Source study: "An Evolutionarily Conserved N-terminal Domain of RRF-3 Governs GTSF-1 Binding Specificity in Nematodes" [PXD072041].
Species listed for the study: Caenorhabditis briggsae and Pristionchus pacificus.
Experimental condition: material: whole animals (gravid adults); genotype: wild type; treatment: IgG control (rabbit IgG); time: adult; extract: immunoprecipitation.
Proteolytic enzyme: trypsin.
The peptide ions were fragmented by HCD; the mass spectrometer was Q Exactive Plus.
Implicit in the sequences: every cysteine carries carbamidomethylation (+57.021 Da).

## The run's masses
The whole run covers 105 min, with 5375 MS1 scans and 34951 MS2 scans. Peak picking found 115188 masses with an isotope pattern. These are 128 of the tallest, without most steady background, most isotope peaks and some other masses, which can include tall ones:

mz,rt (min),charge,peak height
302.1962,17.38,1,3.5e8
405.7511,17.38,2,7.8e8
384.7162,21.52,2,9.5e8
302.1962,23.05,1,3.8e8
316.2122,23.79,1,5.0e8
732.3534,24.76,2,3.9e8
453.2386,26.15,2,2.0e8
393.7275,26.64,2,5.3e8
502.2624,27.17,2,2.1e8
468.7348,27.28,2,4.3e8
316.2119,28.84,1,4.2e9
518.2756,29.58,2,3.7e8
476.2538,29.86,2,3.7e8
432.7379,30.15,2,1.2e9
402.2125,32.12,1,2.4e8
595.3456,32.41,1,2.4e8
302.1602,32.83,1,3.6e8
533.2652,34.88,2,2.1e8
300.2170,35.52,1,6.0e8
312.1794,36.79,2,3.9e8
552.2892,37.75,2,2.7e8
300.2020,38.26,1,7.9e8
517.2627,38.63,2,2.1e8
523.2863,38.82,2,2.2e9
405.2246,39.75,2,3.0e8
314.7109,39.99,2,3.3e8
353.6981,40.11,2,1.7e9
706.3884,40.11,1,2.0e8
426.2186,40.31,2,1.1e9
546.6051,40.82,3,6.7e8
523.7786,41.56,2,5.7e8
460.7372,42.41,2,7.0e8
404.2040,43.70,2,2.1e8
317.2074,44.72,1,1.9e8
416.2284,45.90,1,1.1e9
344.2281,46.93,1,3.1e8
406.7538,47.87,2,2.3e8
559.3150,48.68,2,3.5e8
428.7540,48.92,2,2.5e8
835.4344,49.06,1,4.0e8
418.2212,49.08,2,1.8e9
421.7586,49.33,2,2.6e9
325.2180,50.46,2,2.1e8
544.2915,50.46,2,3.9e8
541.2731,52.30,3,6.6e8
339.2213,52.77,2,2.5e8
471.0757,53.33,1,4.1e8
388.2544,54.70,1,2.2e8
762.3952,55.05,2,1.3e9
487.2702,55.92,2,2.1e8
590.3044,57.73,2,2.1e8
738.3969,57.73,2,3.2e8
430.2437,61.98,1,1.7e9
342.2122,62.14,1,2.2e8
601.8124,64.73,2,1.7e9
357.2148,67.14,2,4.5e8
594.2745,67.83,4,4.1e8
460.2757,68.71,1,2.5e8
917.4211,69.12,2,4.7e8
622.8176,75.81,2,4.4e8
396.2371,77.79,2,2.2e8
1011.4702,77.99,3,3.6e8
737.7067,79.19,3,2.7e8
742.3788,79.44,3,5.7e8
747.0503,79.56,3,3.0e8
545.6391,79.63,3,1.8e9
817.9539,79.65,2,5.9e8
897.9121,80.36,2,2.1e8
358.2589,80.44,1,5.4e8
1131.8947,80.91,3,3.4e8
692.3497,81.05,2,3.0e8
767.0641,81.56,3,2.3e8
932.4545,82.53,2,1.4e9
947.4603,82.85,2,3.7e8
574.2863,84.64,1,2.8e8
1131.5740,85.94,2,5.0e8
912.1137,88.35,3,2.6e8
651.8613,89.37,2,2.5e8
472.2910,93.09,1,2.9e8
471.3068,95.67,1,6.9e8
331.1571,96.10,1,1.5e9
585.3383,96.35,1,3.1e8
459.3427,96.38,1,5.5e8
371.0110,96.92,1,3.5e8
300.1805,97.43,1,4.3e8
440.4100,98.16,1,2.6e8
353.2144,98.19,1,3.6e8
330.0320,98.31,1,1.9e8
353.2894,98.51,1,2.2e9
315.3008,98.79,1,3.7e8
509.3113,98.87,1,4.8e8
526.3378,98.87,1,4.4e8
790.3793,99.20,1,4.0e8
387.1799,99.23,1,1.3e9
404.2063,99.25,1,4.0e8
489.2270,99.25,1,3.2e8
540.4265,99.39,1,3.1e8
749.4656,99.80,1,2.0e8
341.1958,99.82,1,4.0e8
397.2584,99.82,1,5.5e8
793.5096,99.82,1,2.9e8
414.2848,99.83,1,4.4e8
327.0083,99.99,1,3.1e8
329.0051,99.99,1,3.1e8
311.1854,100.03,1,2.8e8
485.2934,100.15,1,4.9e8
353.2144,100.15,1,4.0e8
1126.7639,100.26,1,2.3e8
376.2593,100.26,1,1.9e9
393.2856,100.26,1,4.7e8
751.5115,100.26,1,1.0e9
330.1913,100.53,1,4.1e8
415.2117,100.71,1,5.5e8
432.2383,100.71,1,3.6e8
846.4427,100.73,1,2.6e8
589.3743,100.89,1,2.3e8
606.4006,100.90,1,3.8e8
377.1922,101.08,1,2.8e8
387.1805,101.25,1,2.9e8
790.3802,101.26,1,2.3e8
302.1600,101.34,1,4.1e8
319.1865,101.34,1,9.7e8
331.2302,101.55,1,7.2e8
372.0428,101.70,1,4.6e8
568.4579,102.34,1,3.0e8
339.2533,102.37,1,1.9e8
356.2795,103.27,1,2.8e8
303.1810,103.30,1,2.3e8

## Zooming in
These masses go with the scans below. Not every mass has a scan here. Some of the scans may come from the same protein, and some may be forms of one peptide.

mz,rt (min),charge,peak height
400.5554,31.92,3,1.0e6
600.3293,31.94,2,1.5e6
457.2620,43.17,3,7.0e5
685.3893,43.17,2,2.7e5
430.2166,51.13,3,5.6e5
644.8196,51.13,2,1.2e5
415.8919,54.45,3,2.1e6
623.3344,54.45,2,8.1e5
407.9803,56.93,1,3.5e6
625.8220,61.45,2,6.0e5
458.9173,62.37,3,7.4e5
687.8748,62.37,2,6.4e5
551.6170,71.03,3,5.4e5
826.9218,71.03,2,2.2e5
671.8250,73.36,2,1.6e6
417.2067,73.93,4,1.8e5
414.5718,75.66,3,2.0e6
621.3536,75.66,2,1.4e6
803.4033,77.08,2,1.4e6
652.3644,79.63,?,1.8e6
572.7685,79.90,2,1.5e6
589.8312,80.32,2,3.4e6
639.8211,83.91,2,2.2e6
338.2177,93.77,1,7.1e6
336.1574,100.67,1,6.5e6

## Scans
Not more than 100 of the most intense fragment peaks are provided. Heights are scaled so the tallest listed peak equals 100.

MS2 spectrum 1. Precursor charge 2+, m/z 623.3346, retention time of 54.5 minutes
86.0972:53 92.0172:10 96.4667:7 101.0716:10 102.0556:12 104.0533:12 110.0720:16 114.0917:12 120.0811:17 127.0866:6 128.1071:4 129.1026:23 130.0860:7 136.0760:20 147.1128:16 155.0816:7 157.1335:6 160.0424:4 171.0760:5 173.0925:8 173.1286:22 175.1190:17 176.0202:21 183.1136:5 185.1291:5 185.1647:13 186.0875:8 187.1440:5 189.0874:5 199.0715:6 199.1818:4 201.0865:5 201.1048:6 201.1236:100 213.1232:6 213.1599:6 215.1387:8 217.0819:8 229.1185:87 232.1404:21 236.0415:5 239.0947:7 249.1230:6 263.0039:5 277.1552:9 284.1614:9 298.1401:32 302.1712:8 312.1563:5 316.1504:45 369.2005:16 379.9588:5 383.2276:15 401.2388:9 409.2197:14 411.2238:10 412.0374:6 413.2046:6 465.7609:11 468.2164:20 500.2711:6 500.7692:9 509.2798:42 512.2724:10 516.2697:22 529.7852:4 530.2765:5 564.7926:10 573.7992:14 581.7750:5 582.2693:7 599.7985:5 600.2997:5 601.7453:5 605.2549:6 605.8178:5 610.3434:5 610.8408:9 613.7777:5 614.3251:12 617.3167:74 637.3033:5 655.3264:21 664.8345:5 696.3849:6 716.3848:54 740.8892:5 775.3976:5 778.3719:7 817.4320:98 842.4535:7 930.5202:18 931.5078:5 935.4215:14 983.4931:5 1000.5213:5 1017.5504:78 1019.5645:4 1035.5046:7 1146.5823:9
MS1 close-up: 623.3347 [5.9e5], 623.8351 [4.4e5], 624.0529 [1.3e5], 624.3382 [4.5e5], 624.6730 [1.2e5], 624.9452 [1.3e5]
Labelled peaks:
m/z 201.1236: a2
m/z 817.4320: y7
m/z 229.1185: b2
m/z 1017.5504: y9
m/z 617.3167: y5
m/z 716.3848: y6
m/z 86.0972: L/I immonium
m/z 316.1504: b3
m/z 509.2798: y9++
m/z 298.1401: b3-H2O
m/z 516.2697: y4
m/z 232.1404: y2
m/z 930.5202: y8
m/z 175.1190: y1
m/z 120.0811: F immonium
m/z 110.0720: H immonium
m/z 369.2005: y3
m/z 409.2197: y7++
m/z 573.7992: y10++
m/z 102.0556: E immonium
m/z 614.3251: parent-H2O++
m/z 465.7609: y8++
m/z 411.2238: b4-H2O
m/z 564.7926: y10-H2O++
m/z 512.2724: b5-H2O
m/z 1146.5823: y10
m/z 284.1614: SLT-H2O internal
m/z 500.7692: y9-NH3++
m/z 401.2388: SLTV internal
m/z 302.1712: SLT internal
m/z 215.1387: LT internal
m/z 217.0819: ES internal
m/z 249.1230: TF internal
m/z 199.0715: ES-H2O internal
m/z 500.2711: y9-H2O++
m/z 187.1440: LT-CO internal
m/z 189.0874: ES-CO internal
m/z 1000.5213: y9-NH3
Candidate peptides:
- VESLTVTFHGR | 99%
Protein: Abcf-2 (WBGene00278445, A0A2A6BW43, Pristionchus pacificus)

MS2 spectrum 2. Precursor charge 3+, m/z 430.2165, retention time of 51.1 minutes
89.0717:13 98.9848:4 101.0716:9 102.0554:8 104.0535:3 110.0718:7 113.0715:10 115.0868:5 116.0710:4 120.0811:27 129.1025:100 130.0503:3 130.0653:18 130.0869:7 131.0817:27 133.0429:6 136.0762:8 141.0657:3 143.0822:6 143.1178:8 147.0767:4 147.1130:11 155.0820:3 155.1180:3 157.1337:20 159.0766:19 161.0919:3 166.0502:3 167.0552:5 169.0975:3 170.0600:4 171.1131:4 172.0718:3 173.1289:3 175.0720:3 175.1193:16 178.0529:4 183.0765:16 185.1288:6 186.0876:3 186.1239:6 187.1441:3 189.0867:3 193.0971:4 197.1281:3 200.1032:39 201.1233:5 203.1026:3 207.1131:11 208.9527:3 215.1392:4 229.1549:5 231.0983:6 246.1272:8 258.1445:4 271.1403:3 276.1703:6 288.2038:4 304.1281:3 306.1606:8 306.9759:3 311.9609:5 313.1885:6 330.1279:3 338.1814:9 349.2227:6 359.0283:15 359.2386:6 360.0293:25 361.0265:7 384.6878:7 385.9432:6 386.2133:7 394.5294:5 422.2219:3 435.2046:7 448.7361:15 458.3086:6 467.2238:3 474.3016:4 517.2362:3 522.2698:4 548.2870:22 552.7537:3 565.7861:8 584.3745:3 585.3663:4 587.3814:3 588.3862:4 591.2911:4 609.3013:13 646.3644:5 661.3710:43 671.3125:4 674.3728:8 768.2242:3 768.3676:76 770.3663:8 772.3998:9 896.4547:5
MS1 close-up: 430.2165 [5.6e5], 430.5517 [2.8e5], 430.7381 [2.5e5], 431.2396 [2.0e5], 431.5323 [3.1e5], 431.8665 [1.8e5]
Labelled peaks:
m/z 768.3676: y6
m/z 131.0817: a2
m/z 120.0811: F immonium
m/z 159.0766: b2
m/z 175.1193: y1
m/z 448.7361: y7++
m/z 609.3013: y10++
m/z 338.1814: y2
m/z 102.0554: E immonium
m/z 565.7861: y9++
m/z 136.0762: Y immonium
m/z 384.6878: y6++
m/z 896.4547: y7
m/z 671.3125: y5
m/z 522.2698: y8++
m/z 141.0657: b2-H2O
m/z 467.2238: y3
Candidate peptides:
- ASSFKPGFEYR | 99%
Protein: Uncharacterized protein (WBGene00272482, A0A2A6CUD0, Pristionchus pacificus)

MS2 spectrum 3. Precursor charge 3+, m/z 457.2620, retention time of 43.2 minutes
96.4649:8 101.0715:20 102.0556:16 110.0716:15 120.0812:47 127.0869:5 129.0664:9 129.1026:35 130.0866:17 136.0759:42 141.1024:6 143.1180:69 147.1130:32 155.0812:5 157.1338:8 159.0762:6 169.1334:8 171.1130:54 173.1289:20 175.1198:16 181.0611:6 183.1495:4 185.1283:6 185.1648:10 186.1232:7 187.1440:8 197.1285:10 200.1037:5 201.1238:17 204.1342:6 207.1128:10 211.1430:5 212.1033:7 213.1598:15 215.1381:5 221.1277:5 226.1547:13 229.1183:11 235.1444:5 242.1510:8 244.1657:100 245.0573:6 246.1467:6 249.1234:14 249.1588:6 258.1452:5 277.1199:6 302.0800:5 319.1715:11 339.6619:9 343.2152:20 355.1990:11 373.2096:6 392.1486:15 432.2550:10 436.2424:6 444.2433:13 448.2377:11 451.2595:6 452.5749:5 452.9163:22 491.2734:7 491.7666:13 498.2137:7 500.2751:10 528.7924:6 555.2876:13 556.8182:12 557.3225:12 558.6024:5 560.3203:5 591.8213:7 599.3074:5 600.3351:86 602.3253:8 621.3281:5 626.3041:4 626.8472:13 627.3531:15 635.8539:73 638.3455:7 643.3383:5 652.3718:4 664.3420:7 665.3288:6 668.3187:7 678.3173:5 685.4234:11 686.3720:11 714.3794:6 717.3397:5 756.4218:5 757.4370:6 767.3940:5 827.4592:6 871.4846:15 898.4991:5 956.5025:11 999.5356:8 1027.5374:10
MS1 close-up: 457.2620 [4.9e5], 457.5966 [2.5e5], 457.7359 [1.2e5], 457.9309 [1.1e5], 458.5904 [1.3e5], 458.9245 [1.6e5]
Labelled peaks:
m/z 244.1657: y2
m/z 600.3351: y10++
m/z 635.8539: y11++
m/z 143.1180: a2
m/z 171.1130: b2
m/z 129.1026: y1-H2O
m/z 147.1130: y1
m/z 173.1289: SL-CO internal
m/z 101.0715: Q immonium
m/z 201.1238: SL internal
m/z 130.0866: y1-NH3
m/z 102.0556: E immonium
m/z 627.3531: y11-H2O++ isotope
m/z 871.4846: y7
m/z 491.7666: y8-NH3++
m/z 626.8472: y11-H2O++
m/z 226.1547: y2-H2O
m/z 555.2876: b10-NH3++
m/z 557.3225: y9++ isotope
m/z 556.8182: y9++
m/z 355.1990: y3-NH3
m/z 500.2751: y8++
m/z 242.1510: LQ internal
m/z 999.5356: y8
m/z 591.8213: y10-NH3++
m/z 491.2734: b9-NH3++
m/z 159.0762: AS internal
m/z 451.2595: parent-H2O+++
m/z 436.2424: y7++
m/z 258.1452: b3
m/z 756.4218: b7
Candidate peptides:
- VASLQKEIEQPK | 95%
Protein: Uncharacterized protein (WBGene00272482, A0A2A6CUD0, Pristionchus pacificus)

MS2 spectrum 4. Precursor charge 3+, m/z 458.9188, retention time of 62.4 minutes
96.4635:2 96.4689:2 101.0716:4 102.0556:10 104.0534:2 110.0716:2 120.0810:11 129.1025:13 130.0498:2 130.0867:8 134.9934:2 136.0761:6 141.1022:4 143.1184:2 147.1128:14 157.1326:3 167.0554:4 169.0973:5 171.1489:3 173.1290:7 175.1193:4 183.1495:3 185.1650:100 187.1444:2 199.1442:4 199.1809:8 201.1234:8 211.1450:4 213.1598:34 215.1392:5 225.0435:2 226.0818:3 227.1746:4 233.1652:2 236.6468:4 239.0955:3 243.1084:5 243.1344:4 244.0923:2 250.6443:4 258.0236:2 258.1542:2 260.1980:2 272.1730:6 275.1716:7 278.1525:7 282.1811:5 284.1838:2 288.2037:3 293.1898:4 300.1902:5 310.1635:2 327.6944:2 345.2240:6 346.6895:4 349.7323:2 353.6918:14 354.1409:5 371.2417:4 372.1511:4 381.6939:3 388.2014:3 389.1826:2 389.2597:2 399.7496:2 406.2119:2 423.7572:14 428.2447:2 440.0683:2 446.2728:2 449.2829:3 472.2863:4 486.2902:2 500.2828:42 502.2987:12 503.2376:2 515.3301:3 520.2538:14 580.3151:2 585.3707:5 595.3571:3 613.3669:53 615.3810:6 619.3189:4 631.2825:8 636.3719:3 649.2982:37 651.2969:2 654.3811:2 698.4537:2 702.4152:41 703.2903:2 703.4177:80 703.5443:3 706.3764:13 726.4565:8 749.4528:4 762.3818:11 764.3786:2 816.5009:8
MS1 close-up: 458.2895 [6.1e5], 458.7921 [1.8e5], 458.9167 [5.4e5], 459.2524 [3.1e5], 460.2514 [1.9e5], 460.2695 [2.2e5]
Labelled peaks:
m/z 613.3669: b5
m/z 500.2828: b4
m/z 649.2982: y5
m/z 147.1128: y1
m/z 520.2538: y4
m/z 129.1025: y1-H2O
m/z 762.3818: y6
m/z 102.0556: E immonium
m/z 631.2825: y5-H2O
m/z 130.0867: y1-NH3
m/z 726.4565: b6
m/z 278.1525: y2
m/z 585.3707: a5
m/z 354.1409: ENQ-H2O internal
m/z 250.6443: b4++
m/z 371.2417: b3
m/z 372.1511: ENQ internal
m/z 472.2863: a4
m/z 101.0716: Q immonium
m/z 595.3571: b5-H2O
m/z 381.6939: y6++
m/z 388.2014: y3-H2O
m/z 406.2119: y3
m/z 698.4537: a6
m/z 389.1826: y3-NH3
m/z 258.1542: b2
m/z 104.0534: M immonium
Candidate peptides:
- TRLELLENQMK | 99%
Protein: Abcf-2 (WBGene00278445, A0A2A6BW43, Pristionchus pacificus)
Likely interfering peptide: VISIGGIGAK, charge 2, m/z 457.79; its peaks: b2 213.1598, y3 275.1716, b3 300.1902, y6 502.2987, y7 615.3810, y8 702.4152

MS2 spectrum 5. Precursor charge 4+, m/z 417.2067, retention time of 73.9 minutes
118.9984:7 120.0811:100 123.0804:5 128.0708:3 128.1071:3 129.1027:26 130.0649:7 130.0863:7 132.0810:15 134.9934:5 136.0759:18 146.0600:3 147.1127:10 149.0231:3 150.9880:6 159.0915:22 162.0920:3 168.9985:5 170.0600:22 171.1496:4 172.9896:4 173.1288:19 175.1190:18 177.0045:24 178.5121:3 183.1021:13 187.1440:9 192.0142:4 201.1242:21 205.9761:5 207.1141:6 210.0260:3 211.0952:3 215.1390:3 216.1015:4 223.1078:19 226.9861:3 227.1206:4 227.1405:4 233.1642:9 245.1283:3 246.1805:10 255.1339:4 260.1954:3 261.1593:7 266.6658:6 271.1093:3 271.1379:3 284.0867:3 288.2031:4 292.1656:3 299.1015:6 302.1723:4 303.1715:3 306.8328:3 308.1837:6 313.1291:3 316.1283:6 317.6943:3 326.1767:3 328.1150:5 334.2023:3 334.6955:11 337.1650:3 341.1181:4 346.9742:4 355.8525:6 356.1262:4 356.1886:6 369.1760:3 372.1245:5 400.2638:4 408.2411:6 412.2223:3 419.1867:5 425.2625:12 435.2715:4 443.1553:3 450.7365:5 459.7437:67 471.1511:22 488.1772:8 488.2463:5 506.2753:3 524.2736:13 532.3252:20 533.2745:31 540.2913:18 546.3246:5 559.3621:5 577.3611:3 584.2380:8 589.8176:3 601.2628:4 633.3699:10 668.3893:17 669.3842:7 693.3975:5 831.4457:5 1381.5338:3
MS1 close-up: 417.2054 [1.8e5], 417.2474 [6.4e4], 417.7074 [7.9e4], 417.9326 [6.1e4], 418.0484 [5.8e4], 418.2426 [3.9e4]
Labelled peaks:
m/z 120.0811: F immonium
m/z 459.7437: y7++
m/z 533.2745: y8++
m/z 159.0915: W immonium
m/z 136.0759: Y immonium
m/z 540.2913: y4
m/z 175.1190: y1
m/z 668.3893: y5
m/z 524.2736: y8-H2O++
m/z 425.2625: y3
m/z 334.6955: y5++
m/z 233.1642: IF-CO internal
m/z 488.1772: b4
m/z 261.1593: IF internal
m/z 408.2411: y3-NH3
m/z 316.1283: b2
m/z 356.1886: y8+++ isotope
m/z 355.8525: y8+++
m/z 450.7365: y7-H2O++
m/z 831.4457: y6
m/z 288.2031: y2
m/z 601.2628: b5
m/z 306.8328: y7+++
m/z 292.1656: YK internal
m/z 589.8176: y9++
Candidate peptides:
- WEGDIFSYKDHLR | 99%
Protein: Abcf-2 (WBGene00278445, A0A2A6BW43, Pristionchus pacificus)

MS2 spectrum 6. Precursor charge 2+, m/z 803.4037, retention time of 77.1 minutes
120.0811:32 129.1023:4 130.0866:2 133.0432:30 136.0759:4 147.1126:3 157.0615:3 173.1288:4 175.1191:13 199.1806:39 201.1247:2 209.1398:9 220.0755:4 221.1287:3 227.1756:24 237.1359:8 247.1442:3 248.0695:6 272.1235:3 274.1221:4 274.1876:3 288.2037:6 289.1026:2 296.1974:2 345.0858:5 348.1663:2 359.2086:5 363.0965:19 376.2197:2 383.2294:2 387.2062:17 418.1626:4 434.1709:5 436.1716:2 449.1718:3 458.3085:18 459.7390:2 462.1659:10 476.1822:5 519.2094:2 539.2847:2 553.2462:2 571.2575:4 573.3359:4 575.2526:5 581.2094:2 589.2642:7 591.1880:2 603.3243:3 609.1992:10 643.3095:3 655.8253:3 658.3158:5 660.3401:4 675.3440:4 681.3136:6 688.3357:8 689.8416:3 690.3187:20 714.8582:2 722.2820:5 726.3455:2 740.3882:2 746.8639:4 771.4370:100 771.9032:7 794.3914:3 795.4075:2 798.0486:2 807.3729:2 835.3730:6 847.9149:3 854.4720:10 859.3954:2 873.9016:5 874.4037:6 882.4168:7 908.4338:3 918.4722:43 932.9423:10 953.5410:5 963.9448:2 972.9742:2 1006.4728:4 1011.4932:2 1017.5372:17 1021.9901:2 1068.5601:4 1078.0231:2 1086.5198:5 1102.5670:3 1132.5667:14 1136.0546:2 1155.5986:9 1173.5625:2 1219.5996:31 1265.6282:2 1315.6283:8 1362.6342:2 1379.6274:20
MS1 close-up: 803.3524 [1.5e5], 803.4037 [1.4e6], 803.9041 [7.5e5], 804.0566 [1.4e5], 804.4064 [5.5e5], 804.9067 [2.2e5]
Labelled peaks:
m/z 771.4370: y7
m/z 918.4722: y8
m/z 199.1806: a2
m/z 1219.5996: y11
m/z 133.0432: C(cam) immonium
m/z 227.1756: b2
m/z 1379.6274: y12
m/z 690.3187: y12++
m/z 363.0965: CSD internal
m/z 458.3085: y4
m/z 387.2062: b3
m/z 1017.5372: y9
m/z 1132.5667: y10
m/z 175.1191: y1
m/z 854.4720: y8-CH4SO
m/z 462.1659: CSDV internal
m/z 1155.5986: y11-CH4SO
m/z 688.3357: b6
m/z 1315.6283: y12-CH4SO
m/z 589.2642: b5
m/z 835.3730: b7
m/z 681.3136: y12-H2O++
m/z 248.0695: CS internal
m/z 288.2037: y2
m/z 953.5410: y9-CH4SO
m/z 658.3158: y12-CH4SO++
m/z 359.2086: a3
m/z 476.1822: LCSD internal
m/z 345.0858: CSD-H2O internal
m/z 746.8639: y13++
m/z 573.3359: y5
m/z 571.2575: b5-H2O
m/z 660.3401: a6
m/z 220.0755: CS-CO internal
m/z 274.1221: LC internal
m/z 794.3914: parent-H2O++
m/z 449.1718: SDVM(ox) internal
m/z 807.3729: a7
m/z 714.8582: y13-CH4SO++
m/z 459.7390: y8++
Candidate peptides:
- LLCSDVM(ox)PTDGLIR | 99%
Protein: Abcf-2 (WBGene00278445, A0A2A6BW43, Pristionchus pacificus)

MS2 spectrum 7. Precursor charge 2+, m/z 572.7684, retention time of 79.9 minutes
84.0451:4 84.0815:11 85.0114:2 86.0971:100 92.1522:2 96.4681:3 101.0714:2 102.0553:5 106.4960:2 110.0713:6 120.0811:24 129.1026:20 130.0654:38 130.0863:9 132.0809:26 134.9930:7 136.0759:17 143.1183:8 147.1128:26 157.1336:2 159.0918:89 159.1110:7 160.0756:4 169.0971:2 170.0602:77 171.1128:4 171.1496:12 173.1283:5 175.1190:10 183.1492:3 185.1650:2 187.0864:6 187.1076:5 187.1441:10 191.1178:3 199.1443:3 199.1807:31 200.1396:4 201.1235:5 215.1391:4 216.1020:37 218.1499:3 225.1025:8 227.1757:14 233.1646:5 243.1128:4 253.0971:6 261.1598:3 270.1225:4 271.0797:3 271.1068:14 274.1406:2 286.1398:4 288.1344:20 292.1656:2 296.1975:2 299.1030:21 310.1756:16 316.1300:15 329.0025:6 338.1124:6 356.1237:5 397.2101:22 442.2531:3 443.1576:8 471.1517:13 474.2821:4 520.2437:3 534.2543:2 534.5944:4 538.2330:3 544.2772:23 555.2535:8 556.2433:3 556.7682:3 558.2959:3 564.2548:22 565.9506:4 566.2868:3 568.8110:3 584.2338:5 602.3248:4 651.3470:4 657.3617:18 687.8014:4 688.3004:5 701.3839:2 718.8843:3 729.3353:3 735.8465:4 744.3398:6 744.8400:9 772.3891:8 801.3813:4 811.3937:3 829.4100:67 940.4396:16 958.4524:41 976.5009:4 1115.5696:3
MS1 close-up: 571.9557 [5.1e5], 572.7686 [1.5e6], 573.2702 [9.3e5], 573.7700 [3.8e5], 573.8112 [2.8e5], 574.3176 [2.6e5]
Against scan 5, this peptide measures about 521.28 Da lighter. Recurring here: that scan's b2. Shifted by that mass: that scan's y5 to 147.1128 (y1 here), y6 to 310.1756 (y2 here).
Labelled peaks:
m/z 86.0971: L/I immonium
m/z 159.0918: W immonium
m/z 829.4100: y7
m/z 958.4524: y8
m/z 147.1128: y1
m/z 120.0811: F immonium
m/z 544.2772: y4
m/z 564.2548: parent-NH3++
m/z 397.2101: y3
m/z 288.1344: a2
m/z 129.1026: y1-H2O
m/z 657.3617: y5
m/z 136.0759: Y immonium
m/z 940.4396: y8-H2O
m/z 310.1756: y2
m/z 316.1300: b2
m/z 84.0815: K-NH3 immonium
m/z 130.0863: y1-NH3
m/z 772.3891: y6
m/z 102.0553: E immonium
m/z 233.1646: IF-CO internal
m/z 84.0451: E-H2O immonium
m/z 286.1398: GDI internal
m/z 261.1598: IF internal
m/z 811.3937: y7-H2O
m/z 292.1656: y2-H2O
Candidate peptides:
- WEGDIFSYK | 99%
Protein: Abcf-2 (WBGene00278445, A0A2A6BW43, Pristionchus pacificus)

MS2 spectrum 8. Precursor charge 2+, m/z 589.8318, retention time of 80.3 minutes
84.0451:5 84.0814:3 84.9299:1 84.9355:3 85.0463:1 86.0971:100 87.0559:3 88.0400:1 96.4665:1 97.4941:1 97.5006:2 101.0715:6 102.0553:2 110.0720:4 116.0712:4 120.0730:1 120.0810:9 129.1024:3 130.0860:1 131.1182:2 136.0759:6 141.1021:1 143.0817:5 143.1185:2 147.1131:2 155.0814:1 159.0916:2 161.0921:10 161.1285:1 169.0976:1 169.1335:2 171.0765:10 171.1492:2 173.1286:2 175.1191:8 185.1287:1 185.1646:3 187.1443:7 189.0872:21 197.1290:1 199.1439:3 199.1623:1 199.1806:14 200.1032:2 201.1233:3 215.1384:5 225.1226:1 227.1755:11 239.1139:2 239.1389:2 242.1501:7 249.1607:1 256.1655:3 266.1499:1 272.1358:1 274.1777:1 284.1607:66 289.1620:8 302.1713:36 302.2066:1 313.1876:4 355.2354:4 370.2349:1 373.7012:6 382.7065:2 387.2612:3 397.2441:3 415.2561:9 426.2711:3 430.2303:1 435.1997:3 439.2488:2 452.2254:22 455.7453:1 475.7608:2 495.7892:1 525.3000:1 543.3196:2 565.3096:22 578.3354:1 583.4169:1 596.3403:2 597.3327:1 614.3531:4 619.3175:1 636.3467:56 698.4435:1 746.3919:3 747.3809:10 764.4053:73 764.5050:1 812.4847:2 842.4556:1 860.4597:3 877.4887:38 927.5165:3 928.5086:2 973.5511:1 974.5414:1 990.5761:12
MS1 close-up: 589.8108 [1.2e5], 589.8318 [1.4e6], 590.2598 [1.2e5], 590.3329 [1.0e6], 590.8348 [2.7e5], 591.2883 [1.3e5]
Labelled peaks:
m/z 86.0971: L/I immonium
m/z 764.4053: y6
m/z 284.1607: b3-H2O
m/z 636.3467: y5
m/z 877.4887: y7
m/z 302.1713: b3
m/z 452.2254: y3
m/z 565.3096: y4
m/z 189.0872: b2
m/z 199.1806: LL-CO internal
m/z 990.5761: y8
m/z 227.1755: LL internal
m/z 161.0921: a2
m/z 747.3809: y6-NH3
m/z 171.0765: b2-H2O
m/z 415.2561: b4
m/z 175.1191: y1
m/z 289.1620: y2
m/z 242.1501: LQ internal
m/z 187.1443: TL-CO internal
m/z 101.0715: Q immonium
m/z 136.0759: Y immonium
m/z 84.0451: Q-NH3 immonium
m/z 215.1384: TL internal
m/z 355.2354: LLQ internal
m/z 313.1876: LQA internal
m/z 614.3531: b6
m/z 387.2612: a4
m/z 87.0559: N immonium
m/z 397.2441: b4-H2O
m/z 435.1997: y3-NH3
m/z 426.2711: LLQA internal
m/z 860.4597: y7-NH3
m/z 439.2488: y7++
m/z 200.1032: QA internal
m/z 382.7065: y6++
m/z 543.3196: b5
m/z 596.3403: b6-H2O
m/z 495.7892: y8++
m/z 973.5511: y8-NH3
m/z 272.1358: y2-NH3
m/z 274.1777: a3
m/z 185.1287: AI internal
m/z 619.3175: y5-NH3
m/z 525.3000: b5-H2O
m/z 197.1290: TL-H2O internal
Candidate peptides:
- STLLQAIYNR | 99%
Protein: Abcf-2 (WBGene00278445, A0A2A6BW43, Pristionchus pacificus)

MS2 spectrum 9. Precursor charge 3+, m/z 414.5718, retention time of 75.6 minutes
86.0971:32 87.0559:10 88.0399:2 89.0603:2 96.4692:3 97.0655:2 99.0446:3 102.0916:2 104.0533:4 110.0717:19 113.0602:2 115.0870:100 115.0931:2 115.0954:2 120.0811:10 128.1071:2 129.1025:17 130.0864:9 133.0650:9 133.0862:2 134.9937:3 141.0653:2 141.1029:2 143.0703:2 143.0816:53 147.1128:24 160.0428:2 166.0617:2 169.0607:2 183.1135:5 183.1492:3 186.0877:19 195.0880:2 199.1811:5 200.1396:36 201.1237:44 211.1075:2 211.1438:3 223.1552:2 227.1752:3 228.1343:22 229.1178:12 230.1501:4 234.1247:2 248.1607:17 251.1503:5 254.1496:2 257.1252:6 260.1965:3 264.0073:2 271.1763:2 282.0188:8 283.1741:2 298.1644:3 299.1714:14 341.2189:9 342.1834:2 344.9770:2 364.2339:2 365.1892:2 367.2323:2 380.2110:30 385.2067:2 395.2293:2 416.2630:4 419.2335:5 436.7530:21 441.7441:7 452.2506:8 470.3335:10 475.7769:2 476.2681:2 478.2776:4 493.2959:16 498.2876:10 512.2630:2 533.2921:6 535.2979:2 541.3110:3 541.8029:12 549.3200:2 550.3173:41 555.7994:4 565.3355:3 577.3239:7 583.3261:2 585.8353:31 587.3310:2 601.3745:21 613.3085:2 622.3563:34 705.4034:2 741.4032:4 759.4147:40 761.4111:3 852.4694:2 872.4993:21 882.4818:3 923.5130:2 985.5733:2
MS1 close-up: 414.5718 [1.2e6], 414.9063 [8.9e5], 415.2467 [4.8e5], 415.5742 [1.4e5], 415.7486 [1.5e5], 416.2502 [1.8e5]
Labelled peaks:
m/z 115.0870: a2
m/z 143.0816: b2
m/z 550.3173: y10++
m/z 759.4147: y7
m/z 200.1396: NL-CO internal
m/z 622.3563: y6
m/z 86.0971: L/I immonium
m/z 585.8353: y11++
m/z 380.2110: y7++
m/z 147.1128: y1
m/z 228.1343: NL internal
m/z 872.4993: y8
m/z 436.7530: y8++
m/z 110.0717: H immonium
m/z 186.0877: AN internal
m/z 129.1025: y1-H2O
m/z 248.1607: y2
m/z 493.2959: y9++
m/z 299.1714: ANL internal
m/z 541.8029: y10-NH3++
m/z 87.0559: N immonium
m/z 120.0811: F immonium
m/z 130.0864: y1-NH3
m/z 341.2189: NLL internal
m/z 452.2506: y4
m/z 577.3239: y11-NH3++
m/z 257.1252: b3
m/z 251.1503: LH internal
m/z 199.1811: LL-CO internal
m/z 230.1501: y2-H2O
m/z 478.2776: NLLH internal
m/z 741.4032: y7-H2O
m/z 227.1752: LL internal
m/z 565.3355: y5
m/z 541.3110: y10-H2O++
m/z 364.2339: LLH internal
m/z 223.1552: LH-CO internal
m/z 283.1741: y5++
m/z 395.2293: y3
m/z 195.0880: HG internal
Candidate peptides:
- AANLLHGLGFTK | 99%
Protein: Abcf-2 (WBGene00278445, A0A2A6BW43, Pristionchus pacificus)

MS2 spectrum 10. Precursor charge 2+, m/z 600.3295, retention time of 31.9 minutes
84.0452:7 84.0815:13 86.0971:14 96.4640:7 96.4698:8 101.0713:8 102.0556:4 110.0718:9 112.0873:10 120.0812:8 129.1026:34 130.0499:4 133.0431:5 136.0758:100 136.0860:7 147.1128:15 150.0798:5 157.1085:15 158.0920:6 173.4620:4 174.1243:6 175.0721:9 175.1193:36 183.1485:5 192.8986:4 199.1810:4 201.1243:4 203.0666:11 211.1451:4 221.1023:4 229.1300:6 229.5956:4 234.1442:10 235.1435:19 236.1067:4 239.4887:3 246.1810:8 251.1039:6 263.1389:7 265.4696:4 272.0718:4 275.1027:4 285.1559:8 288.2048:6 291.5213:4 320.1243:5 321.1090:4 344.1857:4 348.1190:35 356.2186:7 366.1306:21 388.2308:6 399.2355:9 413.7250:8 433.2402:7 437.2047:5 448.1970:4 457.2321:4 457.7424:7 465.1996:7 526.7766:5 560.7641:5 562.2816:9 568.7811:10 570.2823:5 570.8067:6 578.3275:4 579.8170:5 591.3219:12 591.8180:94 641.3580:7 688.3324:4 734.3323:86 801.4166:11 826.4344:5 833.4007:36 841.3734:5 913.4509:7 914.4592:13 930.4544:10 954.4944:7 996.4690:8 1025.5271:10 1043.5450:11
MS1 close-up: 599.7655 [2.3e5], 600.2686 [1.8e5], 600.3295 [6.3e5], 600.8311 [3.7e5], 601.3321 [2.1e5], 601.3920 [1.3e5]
Labelled peaks:
m/z 591.8180: parent-NH3++
m/z 175.1193: y1
m/z 157.1085: y1-H2O
m/z 86.0971: L/I immonium
m/z 591.3219: parent-H2O++
m/z 801.4166: y7
m/z 1043.5450: y9
m/z 930.4544: y8
m/z 112.0873: R-NH3 immonium
m/z 1025.5271: b9
m/z 399.2355: b3
m/z 101.0713: Q immonium
m/z 413.7250: b7++
m/z 84.0452: E-H2O immonium
m/z 954.4944: b8
m/z 356.2186: IEL internal
m/z 641.3580: b5
m/z 158.0920: y1-NH3
m/z 229.1300: y2-NH3
m/z 826.4344: b7
m/z 102.0556: E immonium
m/z 688.3324: y6
Candidate peptides:
- RIELENAQAR | 99%
Protein: Abcf-2 (WBGene00278445, A0A2A6BW43, Pristionchus pacificus)

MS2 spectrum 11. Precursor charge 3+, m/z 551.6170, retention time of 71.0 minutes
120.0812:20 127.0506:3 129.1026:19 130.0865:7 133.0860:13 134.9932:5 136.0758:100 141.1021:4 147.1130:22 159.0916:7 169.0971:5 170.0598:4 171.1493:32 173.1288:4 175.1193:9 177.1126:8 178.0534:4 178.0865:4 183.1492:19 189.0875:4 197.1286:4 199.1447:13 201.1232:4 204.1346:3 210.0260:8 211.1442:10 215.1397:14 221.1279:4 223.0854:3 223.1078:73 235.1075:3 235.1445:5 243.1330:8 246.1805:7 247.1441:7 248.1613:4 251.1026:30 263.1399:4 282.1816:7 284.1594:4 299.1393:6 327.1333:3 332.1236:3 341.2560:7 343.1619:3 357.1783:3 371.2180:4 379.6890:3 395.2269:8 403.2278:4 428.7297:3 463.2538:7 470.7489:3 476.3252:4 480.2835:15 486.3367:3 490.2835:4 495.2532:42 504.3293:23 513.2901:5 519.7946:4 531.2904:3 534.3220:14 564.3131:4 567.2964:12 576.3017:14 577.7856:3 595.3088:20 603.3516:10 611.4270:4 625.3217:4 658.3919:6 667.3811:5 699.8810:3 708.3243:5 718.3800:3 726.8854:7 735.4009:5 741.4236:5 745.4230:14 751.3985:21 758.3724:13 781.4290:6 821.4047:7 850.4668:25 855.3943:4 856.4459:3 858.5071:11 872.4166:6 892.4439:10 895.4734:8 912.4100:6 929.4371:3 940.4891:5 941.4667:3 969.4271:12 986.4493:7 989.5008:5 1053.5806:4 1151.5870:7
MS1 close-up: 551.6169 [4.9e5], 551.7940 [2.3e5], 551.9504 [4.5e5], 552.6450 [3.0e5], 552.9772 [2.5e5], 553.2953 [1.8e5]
Labelled peaks:
m/z 136.0758: Y immonium
m/z 147.1130: y1
m/z 595.3088: y5
m/z 120.0812: F immonium
m/z 129.1026: y1-H2O
m/z 480.2835: y4
m/z 758.3724: y6
m/z 969.4271: y9-NH3
m/z 895.4734: b8
m/z 986.4493: y9
m/z 463.2538: y4-NH3
m/z 341.2560: b3
m/z 130.0865: y1-NH3
m/z 246.1805: y2
m/z 872.4166: y7
m/z 912.4100: y8-NH3
m/z 781.4290: b7
m/z 667.3811: b5
m/z 197.1286: y3++
m/z 855.3943: y7-NH3
m/z 929.4371: y8
m/z 379.6890: y6++
Candidate peptides:
- KLVYYGGNYDSFVK | 99%
Protein: Abcf-2 (WBGene00278445, A0A2A6BW43, Pristionchus pacificus)

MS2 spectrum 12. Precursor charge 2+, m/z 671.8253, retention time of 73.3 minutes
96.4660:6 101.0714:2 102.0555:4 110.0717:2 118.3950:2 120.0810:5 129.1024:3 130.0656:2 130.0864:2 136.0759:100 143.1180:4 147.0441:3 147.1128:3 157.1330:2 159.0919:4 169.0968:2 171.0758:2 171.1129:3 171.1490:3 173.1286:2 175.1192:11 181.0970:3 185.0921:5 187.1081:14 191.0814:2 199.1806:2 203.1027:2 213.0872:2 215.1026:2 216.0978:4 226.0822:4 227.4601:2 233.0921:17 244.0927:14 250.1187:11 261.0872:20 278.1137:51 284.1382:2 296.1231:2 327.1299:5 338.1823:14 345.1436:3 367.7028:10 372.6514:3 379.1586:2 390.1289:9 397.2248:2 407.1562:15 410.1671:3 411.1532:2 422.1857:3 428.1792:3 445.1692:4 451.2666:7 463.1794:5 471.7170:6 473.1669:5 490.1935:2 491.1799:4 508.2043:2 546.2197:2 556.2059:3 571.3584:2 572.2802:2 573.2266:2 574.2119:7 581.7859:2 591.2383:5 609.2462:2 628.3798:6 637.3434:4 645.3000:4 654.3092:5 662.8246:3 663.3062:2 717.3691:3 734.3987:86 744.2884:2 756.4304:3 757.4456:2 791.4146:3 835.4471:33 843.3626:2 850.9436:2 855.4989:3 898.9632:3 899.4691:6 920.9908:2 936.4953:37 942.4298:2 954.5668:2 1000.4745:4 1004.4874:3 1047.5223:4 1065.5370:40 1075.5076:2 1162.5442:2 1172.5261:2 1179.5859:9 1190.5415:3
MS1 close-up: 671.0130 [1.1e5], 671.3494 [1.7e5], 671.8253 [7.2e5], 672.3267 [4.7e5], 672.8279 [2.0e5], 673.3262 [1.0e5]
Labelled peaks:
m/z 136.0759: Y immonium
m/z 734.3987: y5
m/z 278.1137: b2
m/z 1065.5370: y8
m/z 936.4953: y7
m/z 835.4471: y6
m/z 261.0872: b2-NH3
m/z 407.1562: b3
m/z 244.0927: NE internal
m/z 338.1823: y2
m/z 175.1192: y1
m/z 250.1187: a2
m/z 367.7028: y5++
m/z 1179.5859: y9
m/z 390.1289: b3-NH3
m/z 451.2666: y3
m/z 591.2383: b5-H2O
m/z 185.0921: TT-H2O internal
m/z 327.1299: NET-H2O internal
m/z 102.0555: E immonium
m/z 1047.5223: y8-H2O
m/z 216.0978: NE-CO internal
m/z 637.3434: y4
m/z 226.0822: NE-H2O internal
m/z 159.0919: W immonium
m/z 491.1799: b4-NH3
m/z 345.1436: NET internal
m/z 717.3691: y5-NH3
m/z 662.8246: parent-H2O++
m/z 490.1935: b4-H2O
m/z 379.1586: a3
m/z 284.1382: PW internal
m/z 508.2043: b4
m/z 397.2248: PWI internal
m/z 663.3062: parent-NH3++
m/z 203.1027: TT internal
m/z 1162.5442: y9-NH3
m/z 581.7859: y9-NH3++
m/z 609.2462: b5
Candidate peptides:
- YNETTPWIYR | 99%
Protein: Abcf-2 (WBGene00278445, A0A2A6BW43, Pristionchus pacificus)

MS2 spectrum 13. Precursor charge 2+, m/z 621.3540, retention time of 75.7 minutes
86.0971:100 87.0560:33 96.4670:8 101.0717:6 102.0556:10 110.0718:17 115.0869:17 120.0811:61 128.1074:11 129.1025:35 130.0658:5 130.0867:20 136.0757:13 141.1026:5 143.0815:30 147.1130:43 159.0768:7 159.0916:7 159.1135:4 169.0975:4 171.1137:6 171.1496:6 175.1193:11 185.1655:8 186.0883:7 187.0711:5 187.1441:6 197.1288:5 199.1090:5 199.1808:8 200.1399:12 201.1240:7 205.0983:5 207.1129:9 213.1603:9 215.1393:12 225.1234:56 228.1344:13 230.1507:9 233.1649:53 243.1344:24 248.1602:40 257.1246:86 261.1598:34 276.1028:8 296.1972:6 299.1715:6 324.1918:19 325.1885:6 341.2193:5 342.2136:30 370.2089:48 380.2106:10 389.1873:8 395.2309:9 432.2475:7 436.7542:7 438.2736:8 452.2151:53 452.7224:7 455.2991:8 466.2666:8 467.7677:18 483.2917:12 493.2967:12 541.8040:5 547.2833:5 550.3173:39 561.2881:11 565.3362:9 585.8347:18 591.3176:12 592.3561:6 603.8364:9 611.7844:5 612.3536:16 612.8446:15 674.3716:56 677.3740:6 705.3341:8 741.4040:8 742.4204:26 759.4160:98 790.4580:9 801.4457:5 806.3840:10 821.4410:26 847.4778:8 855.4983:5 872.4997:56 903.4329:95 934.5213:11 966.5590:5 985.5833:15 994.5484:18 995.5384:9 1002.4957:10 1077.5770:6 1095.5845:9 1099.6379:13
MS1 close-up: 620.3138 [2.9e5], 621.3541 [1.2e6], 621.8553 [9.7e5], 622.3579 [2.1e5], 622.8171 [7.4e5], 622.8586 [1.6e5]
Same neutral mass as scan 9, in a different charge state and at about the same time. Recurring here: that scan's y5, y7, y7++, y8, y8++, y9++, y10++ and y11++.
Labelled peaks:
m/z 86.0971: L/I immonium
m/z 759.4160: y7
m/z 257.1246: b3
m/z 120.0811: F immonium
m/z 872.4997: y8
m/z 370.2089: b4
m/z 147.1130: y1
m/z 248.1602: y2
m/z 550.3173: y10++
m/z 129.1025: y1-H2O
m/z 87.0560: N immonium
m/z 342.2136: a4
m/z 143.0815: b2
m/z 130.0867: y1-NH3
m/z 585.8347: y11++
m/z 994.5484: b10
m/z 115.0869: a2
m/z 110.0718: H immonium
m/z 612.3536: parent-H2O++
m/z 612.8446: parent-NH3++
m/z 985.5833: y9
m/z 228.1344: NL internal
m/z 483.2917: b5
m/z 493.2967: y9++
m/z 200.1399: NL-CO internal
m/z 380.2106: y7++
m/z 790.4580: b8
m/z 565.3362: y5
m/z 230.1507: y2-H2O
m/z 395.2309: y3
m/z 847.4778: b9
m/z 455.2991: a5
m/z 466.2666: b5-NH3
m/z 741.4040: y7-H2O
m/z 436.7542: y8++
m/z 186.0883: AN internal
m/z 1077.5770: b11-H2O
m/z 677.3740: b7
m/z 171.1137: GL internal
m/z 299.1715: ANL internal
m/z 341.2193: NLL internal
m/z 541.8040: y10-NH3++
m/z 966.5590: a10
m/z 205.0983: GF internal
Candidate peptides:
- AANLLHGLGFTK | 99%
Protein: Abcf-2 (WBGene00278445, A0A2A6BW43, Pristionchus pacificus)

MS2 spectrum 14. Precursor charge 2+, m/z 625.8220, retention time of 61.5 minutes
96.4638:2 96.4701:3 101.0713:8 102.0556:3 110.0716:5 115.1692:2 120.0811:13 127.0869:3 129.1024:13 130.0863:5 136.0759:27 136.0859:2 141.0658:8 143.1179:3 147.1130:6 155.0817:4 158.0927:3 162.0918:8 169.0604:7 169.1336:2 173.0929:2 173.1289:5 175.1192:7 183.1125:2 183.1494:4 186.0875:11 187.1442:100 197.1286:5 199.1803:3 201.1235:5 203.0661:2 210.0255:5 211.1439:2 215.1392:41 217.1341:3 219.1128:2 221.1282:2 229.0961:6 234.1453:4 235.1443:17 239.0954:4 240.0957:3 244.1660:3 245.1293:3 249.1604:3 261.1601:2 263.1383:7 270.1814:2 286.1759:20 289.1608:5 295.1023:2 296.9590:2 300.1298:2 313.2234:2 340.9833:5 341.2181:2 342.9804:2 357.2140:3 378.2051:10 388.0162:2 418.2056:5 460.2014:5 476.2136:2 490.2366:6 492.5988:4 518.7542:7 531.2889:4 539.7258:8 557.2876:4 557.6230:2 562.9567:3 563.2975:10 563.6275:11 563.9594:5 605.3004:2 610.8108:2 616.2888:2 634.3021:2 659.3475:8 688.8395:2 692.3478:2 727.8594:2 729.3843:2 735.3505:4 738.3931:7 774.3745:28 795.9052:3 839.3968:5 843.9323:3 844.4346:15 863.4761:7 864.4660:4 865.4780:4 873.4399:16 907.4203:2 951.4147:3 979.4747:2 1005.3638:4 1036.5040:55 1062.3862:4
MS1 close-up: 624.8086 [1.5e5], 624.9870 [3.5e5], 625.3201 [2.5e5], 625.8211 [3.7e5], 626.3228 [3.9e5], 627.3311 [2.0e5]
Labelled peaks:
m/z 187.1442: a2
m/z 1036.5040: y8
m/z 215.1392: b2
m/z 774.3745: y6
m/z 136.0759: Y immonium
m/z 235.1443: YV-CO internal
m/z 873.4399: y7
m/z 378.2051: b3
m/z 659.3475: y5
m/z 101.0713: Q immonium
m/z 263.1383: YV internal
m/z 175.1192: y1
m/z 518.7542: y8++
m/z 289.1608: y2
m/z 197.1286: b2-H2O
m/z 418.2056: y3
m/z 531.2889: y4
m/z 158.0927: y1-NH3
m/z 102.0556: E immonium
Candidate peptides:
- TIYVDQLENR | 99%
Protein: Uncharacterized protein (WBGene00272482, A0A2A6CUD0, Pristionchus pacificus)

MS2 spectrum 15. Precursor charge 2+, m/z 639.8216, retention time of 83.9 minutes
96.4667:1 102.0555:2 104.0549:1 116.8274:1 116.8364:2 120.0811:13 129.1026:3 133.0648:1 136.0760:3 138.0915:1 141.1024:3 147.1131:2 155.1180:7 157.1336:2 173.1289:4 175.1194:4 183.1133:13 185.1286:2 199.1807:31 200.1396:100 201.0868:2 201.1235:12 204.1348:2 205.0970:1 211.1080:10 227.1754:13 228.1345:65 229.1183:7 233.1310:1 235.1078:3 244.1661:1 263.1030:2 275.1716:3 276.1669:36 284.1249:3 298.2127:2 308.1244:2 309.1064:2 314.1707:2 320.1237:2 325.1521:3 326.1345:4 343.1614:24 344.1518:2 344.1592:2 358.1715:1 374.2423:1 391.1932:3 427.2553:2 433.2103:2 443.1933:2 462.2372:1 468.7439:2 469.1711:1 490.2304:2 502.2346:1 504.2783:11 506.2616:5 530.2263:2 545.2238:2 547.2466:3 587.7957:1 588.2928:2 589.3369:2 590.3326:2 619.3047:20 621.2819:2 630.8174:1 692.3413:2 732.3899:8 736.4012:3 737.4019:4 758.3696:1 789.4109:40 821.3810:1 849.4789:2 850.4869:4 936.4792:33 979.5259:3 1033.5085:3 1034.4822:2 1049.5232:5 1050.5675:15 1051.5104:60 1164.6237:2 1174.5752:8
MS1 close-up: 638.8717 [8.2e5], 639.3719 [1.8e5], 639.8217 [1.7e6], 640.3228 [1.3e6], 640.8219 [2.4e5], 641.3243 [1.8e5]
Labelled peaks:
m/z 200.1396: a2
m/z 228.1345: b2
m/z 1051.5104: y9
m/z 789.4109: y7
m/z 276.1669: y2
m/z 936.4792: y8
m/z 343.1614: b3
m/z 619.3047: y5
m/z 120.0811: F immonium
m/z 201.1235: LD-CO internal
m/z 504.2783: y4
m/z 211.1080: b2-NH3
m/z 732.3899: y6
m/z 229.1183: LD internal
m/z 326.1345: b3-NH3
m/z 175.1194: y1
m/z 391.1932: y3
m/z 235.1078: DF-CO internal
m/z 325.1521: b3-H2O
m/z 547.2466: b5
m/z 263.1030: DF internal
m/z 320.1237: DFG internal
m/z 433.2103: LDFG internal
m/z 1034.4822: y9-NH3
m/z 490.2304: b4
m/z 530.2263: b5-NH3
m/z 468.7439: y8++
m/z 462.2372: a4
m/z 630.8174: parent-H2O++
m/z 205.0970: FG internal
Candidate peptides:
- NLDFGIDLDTR | 99%
Protein: Abcf-2 (WBGene00278445, A0A2A6BW43, Pristionchus pacificus)
Likely interfering peptide: IIAELFNTVAGK, charge 2, m/z 638.37; its peaks: y1 147.1131, y2 204.1348, b2 227.1754, y3 275.1716, b3 298.2127, y4 374.2423, b4 427.2553, y7 736.4012, y8 849.4789

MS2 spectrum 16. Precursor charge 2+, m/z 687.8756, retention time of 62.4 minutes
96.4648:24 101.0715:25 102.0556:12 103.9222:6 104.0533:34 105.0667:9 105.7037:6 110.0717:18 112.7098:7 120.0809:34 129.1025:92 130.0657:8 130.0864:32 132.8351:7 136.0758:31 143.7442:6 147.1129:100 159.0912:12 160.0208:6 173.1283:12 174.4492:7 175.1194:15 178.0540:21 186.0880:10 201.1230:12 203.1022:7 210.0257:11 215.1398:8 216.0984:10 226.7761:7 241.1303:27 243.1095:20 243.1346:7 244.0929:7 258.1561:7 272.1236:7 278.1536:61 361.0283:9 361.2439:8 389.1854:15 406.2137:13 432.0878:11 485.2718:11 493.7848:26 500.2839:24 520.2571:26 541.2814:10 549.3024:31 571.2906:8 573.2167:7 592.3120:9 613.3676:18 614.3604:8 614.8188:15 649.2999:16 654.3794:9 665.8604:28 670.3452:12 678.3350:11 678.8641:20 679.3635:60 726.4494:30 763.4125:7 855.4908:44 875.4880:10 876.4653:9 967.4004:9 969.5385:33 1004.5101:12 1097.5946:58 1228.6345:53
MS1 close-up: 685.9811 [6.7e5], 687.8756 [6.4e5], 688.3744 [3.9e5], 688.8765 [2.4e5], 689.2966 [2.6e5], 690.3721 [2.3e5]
Same neutral mass as scan 4, at another charge and at about the same time. Shared peaks include that scan's b4, b5, b6, y1, y2, y3, y4 and y5.
Labelled peaks:
m/z 147.1129: y1
m/z 129.1025: y1-H2O
m/z 278.1536: y2
m/z 679.3635: parent-NH3++
m/z 1097.5946: b9
m/z 1228.6345: b10
m/z 855.4908: b7
m/z 104.0533: M immonium
m/z 969.5385: b8
m/z 130.0864: y1-NH3
m/z 549.3024: b9++
m/z 726.4494: b6
m/z 241.1303: b2-NH3
m/z 520.2571: y4
m/z 101.0715: Q immonium
m/z 500.2839: b4
m/z 243.1095: NQ internal
m/z 678.8641: parent-H2O++
m/z 613.3676: b5
m/z 649.2999: y5
m/z 389.1854: y3-NH3
m/z 614.8188: b10++
m/z 406.2137: y3
m/z 102.0556: E immonium
m/z 1004.5101: y8
m/z 485.2718: b8++
m/z 216.0984: EN-CO internal
m/z 215.1398: LE-CO internal
m/z 244.0929: EN internal
m/z 258.1561: b2
m/z 243.1346: LE internal
Candidate peptides:
- TRLELLENQMK | 99%
Protein: Abcf-2 (WBGene00278445, A0A2A6BW43, Pristionchus pacificus)

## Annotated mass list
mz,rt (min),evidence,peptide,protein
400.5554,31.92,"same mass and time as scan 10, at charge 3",RIELENAQAR,Abcf-2 (A0A2A6BW43)
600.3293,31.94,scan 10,RIELENAQAR,Abcf-2 (A0A2A6BW43)
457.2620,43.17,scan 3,VASLQKEIEQPK,Uncharacterized protein (A0A2A6CUD0)
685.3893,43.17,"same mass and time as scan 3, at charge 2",VASLQKEIEQPK,Uncharacterized protein (A0A2A6CUD0)
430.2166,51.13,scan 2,ASSFKPGFEYR,Uncharacterized protein (A0A2A6CUD0)
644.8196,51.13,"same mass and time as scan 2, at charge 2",ASSFKPGFEYR,Uncharacterized protein (A0A2A6CUD0)
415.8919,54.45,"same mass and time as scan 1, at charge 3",VESLTVTFHGR,Abcf-2 (A0A2A6BW43)
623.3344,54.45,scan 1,VESLTVTFHGR,Abcf-2 (A0A2A6BW43)
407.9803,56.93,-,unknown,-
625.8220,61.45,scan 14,TIYVDQLENR,Uncharacterized protein (A0A2A6CUD0)
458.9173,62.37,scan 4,TRLELLENQMK,Abcf-2 (A0A2A6BW43)
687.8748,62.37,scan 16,TRLELLENQMK,Abcf-2 (A0A2A6BW43)
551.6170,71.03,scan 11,KLVYYGGNYDSFVK,Abcf-2 (A0A2A6BW43)
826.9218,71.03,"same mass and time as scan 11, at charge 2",KLVYYGGNYDSFVK,Abcf-2 (A0A2A6BW43)
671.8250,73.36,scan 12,YNETTPWIYR,Abcf-2 (A0A2A6BW43)
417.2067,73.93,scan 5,WEGDIFSYKDHLR,Abcf-2 (A0A2A6BW43)
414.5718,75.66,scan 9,AANLLHGLGFTK,Abcf-2 (A0A2A6BW43)
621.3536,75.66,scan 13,AANLLHGLGFTK,Abcf-2 (A0A2A6BW43)
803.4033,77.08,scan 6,LLCSDVM(ox)PTDGLIR,Abcf-2 (A0A2A6BW43)
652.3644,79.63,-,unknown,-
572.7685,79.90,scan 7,WEGDIFSYK,Abcf-2 (A0A2A6BW43)
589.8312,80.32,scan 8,STLLQAIYNR,Abcf-2 (A0A2A6BW43)
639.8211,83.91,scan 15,NLDFGIDLDTR,Abcf-2 (A0A2A6BW43)
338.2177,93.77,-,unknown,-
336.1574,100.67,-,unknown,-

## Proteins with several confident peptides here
- Scans 1, 4, 5, 6, 7, 8, 9, 10, 11, 12, 13, 15 and 16: 11 peptides of Abcf-2 (WBGene00278445, A0A2A6BW43, Pristionchus pacificus). These scans cover residues 68-77, 94-104, 131-140, 197-208, 291-315, 394-414, 431-444 and 874-886 of its 900 residues.
- Scans 2, 3 and 14: 3 peptides of Uncharacterized protein (WBGene00272482, A0A2A6CUD0, Pristionchus pacificus). These scans cover residues 34-44, 90-101 and 990-999 of its 1671 residues.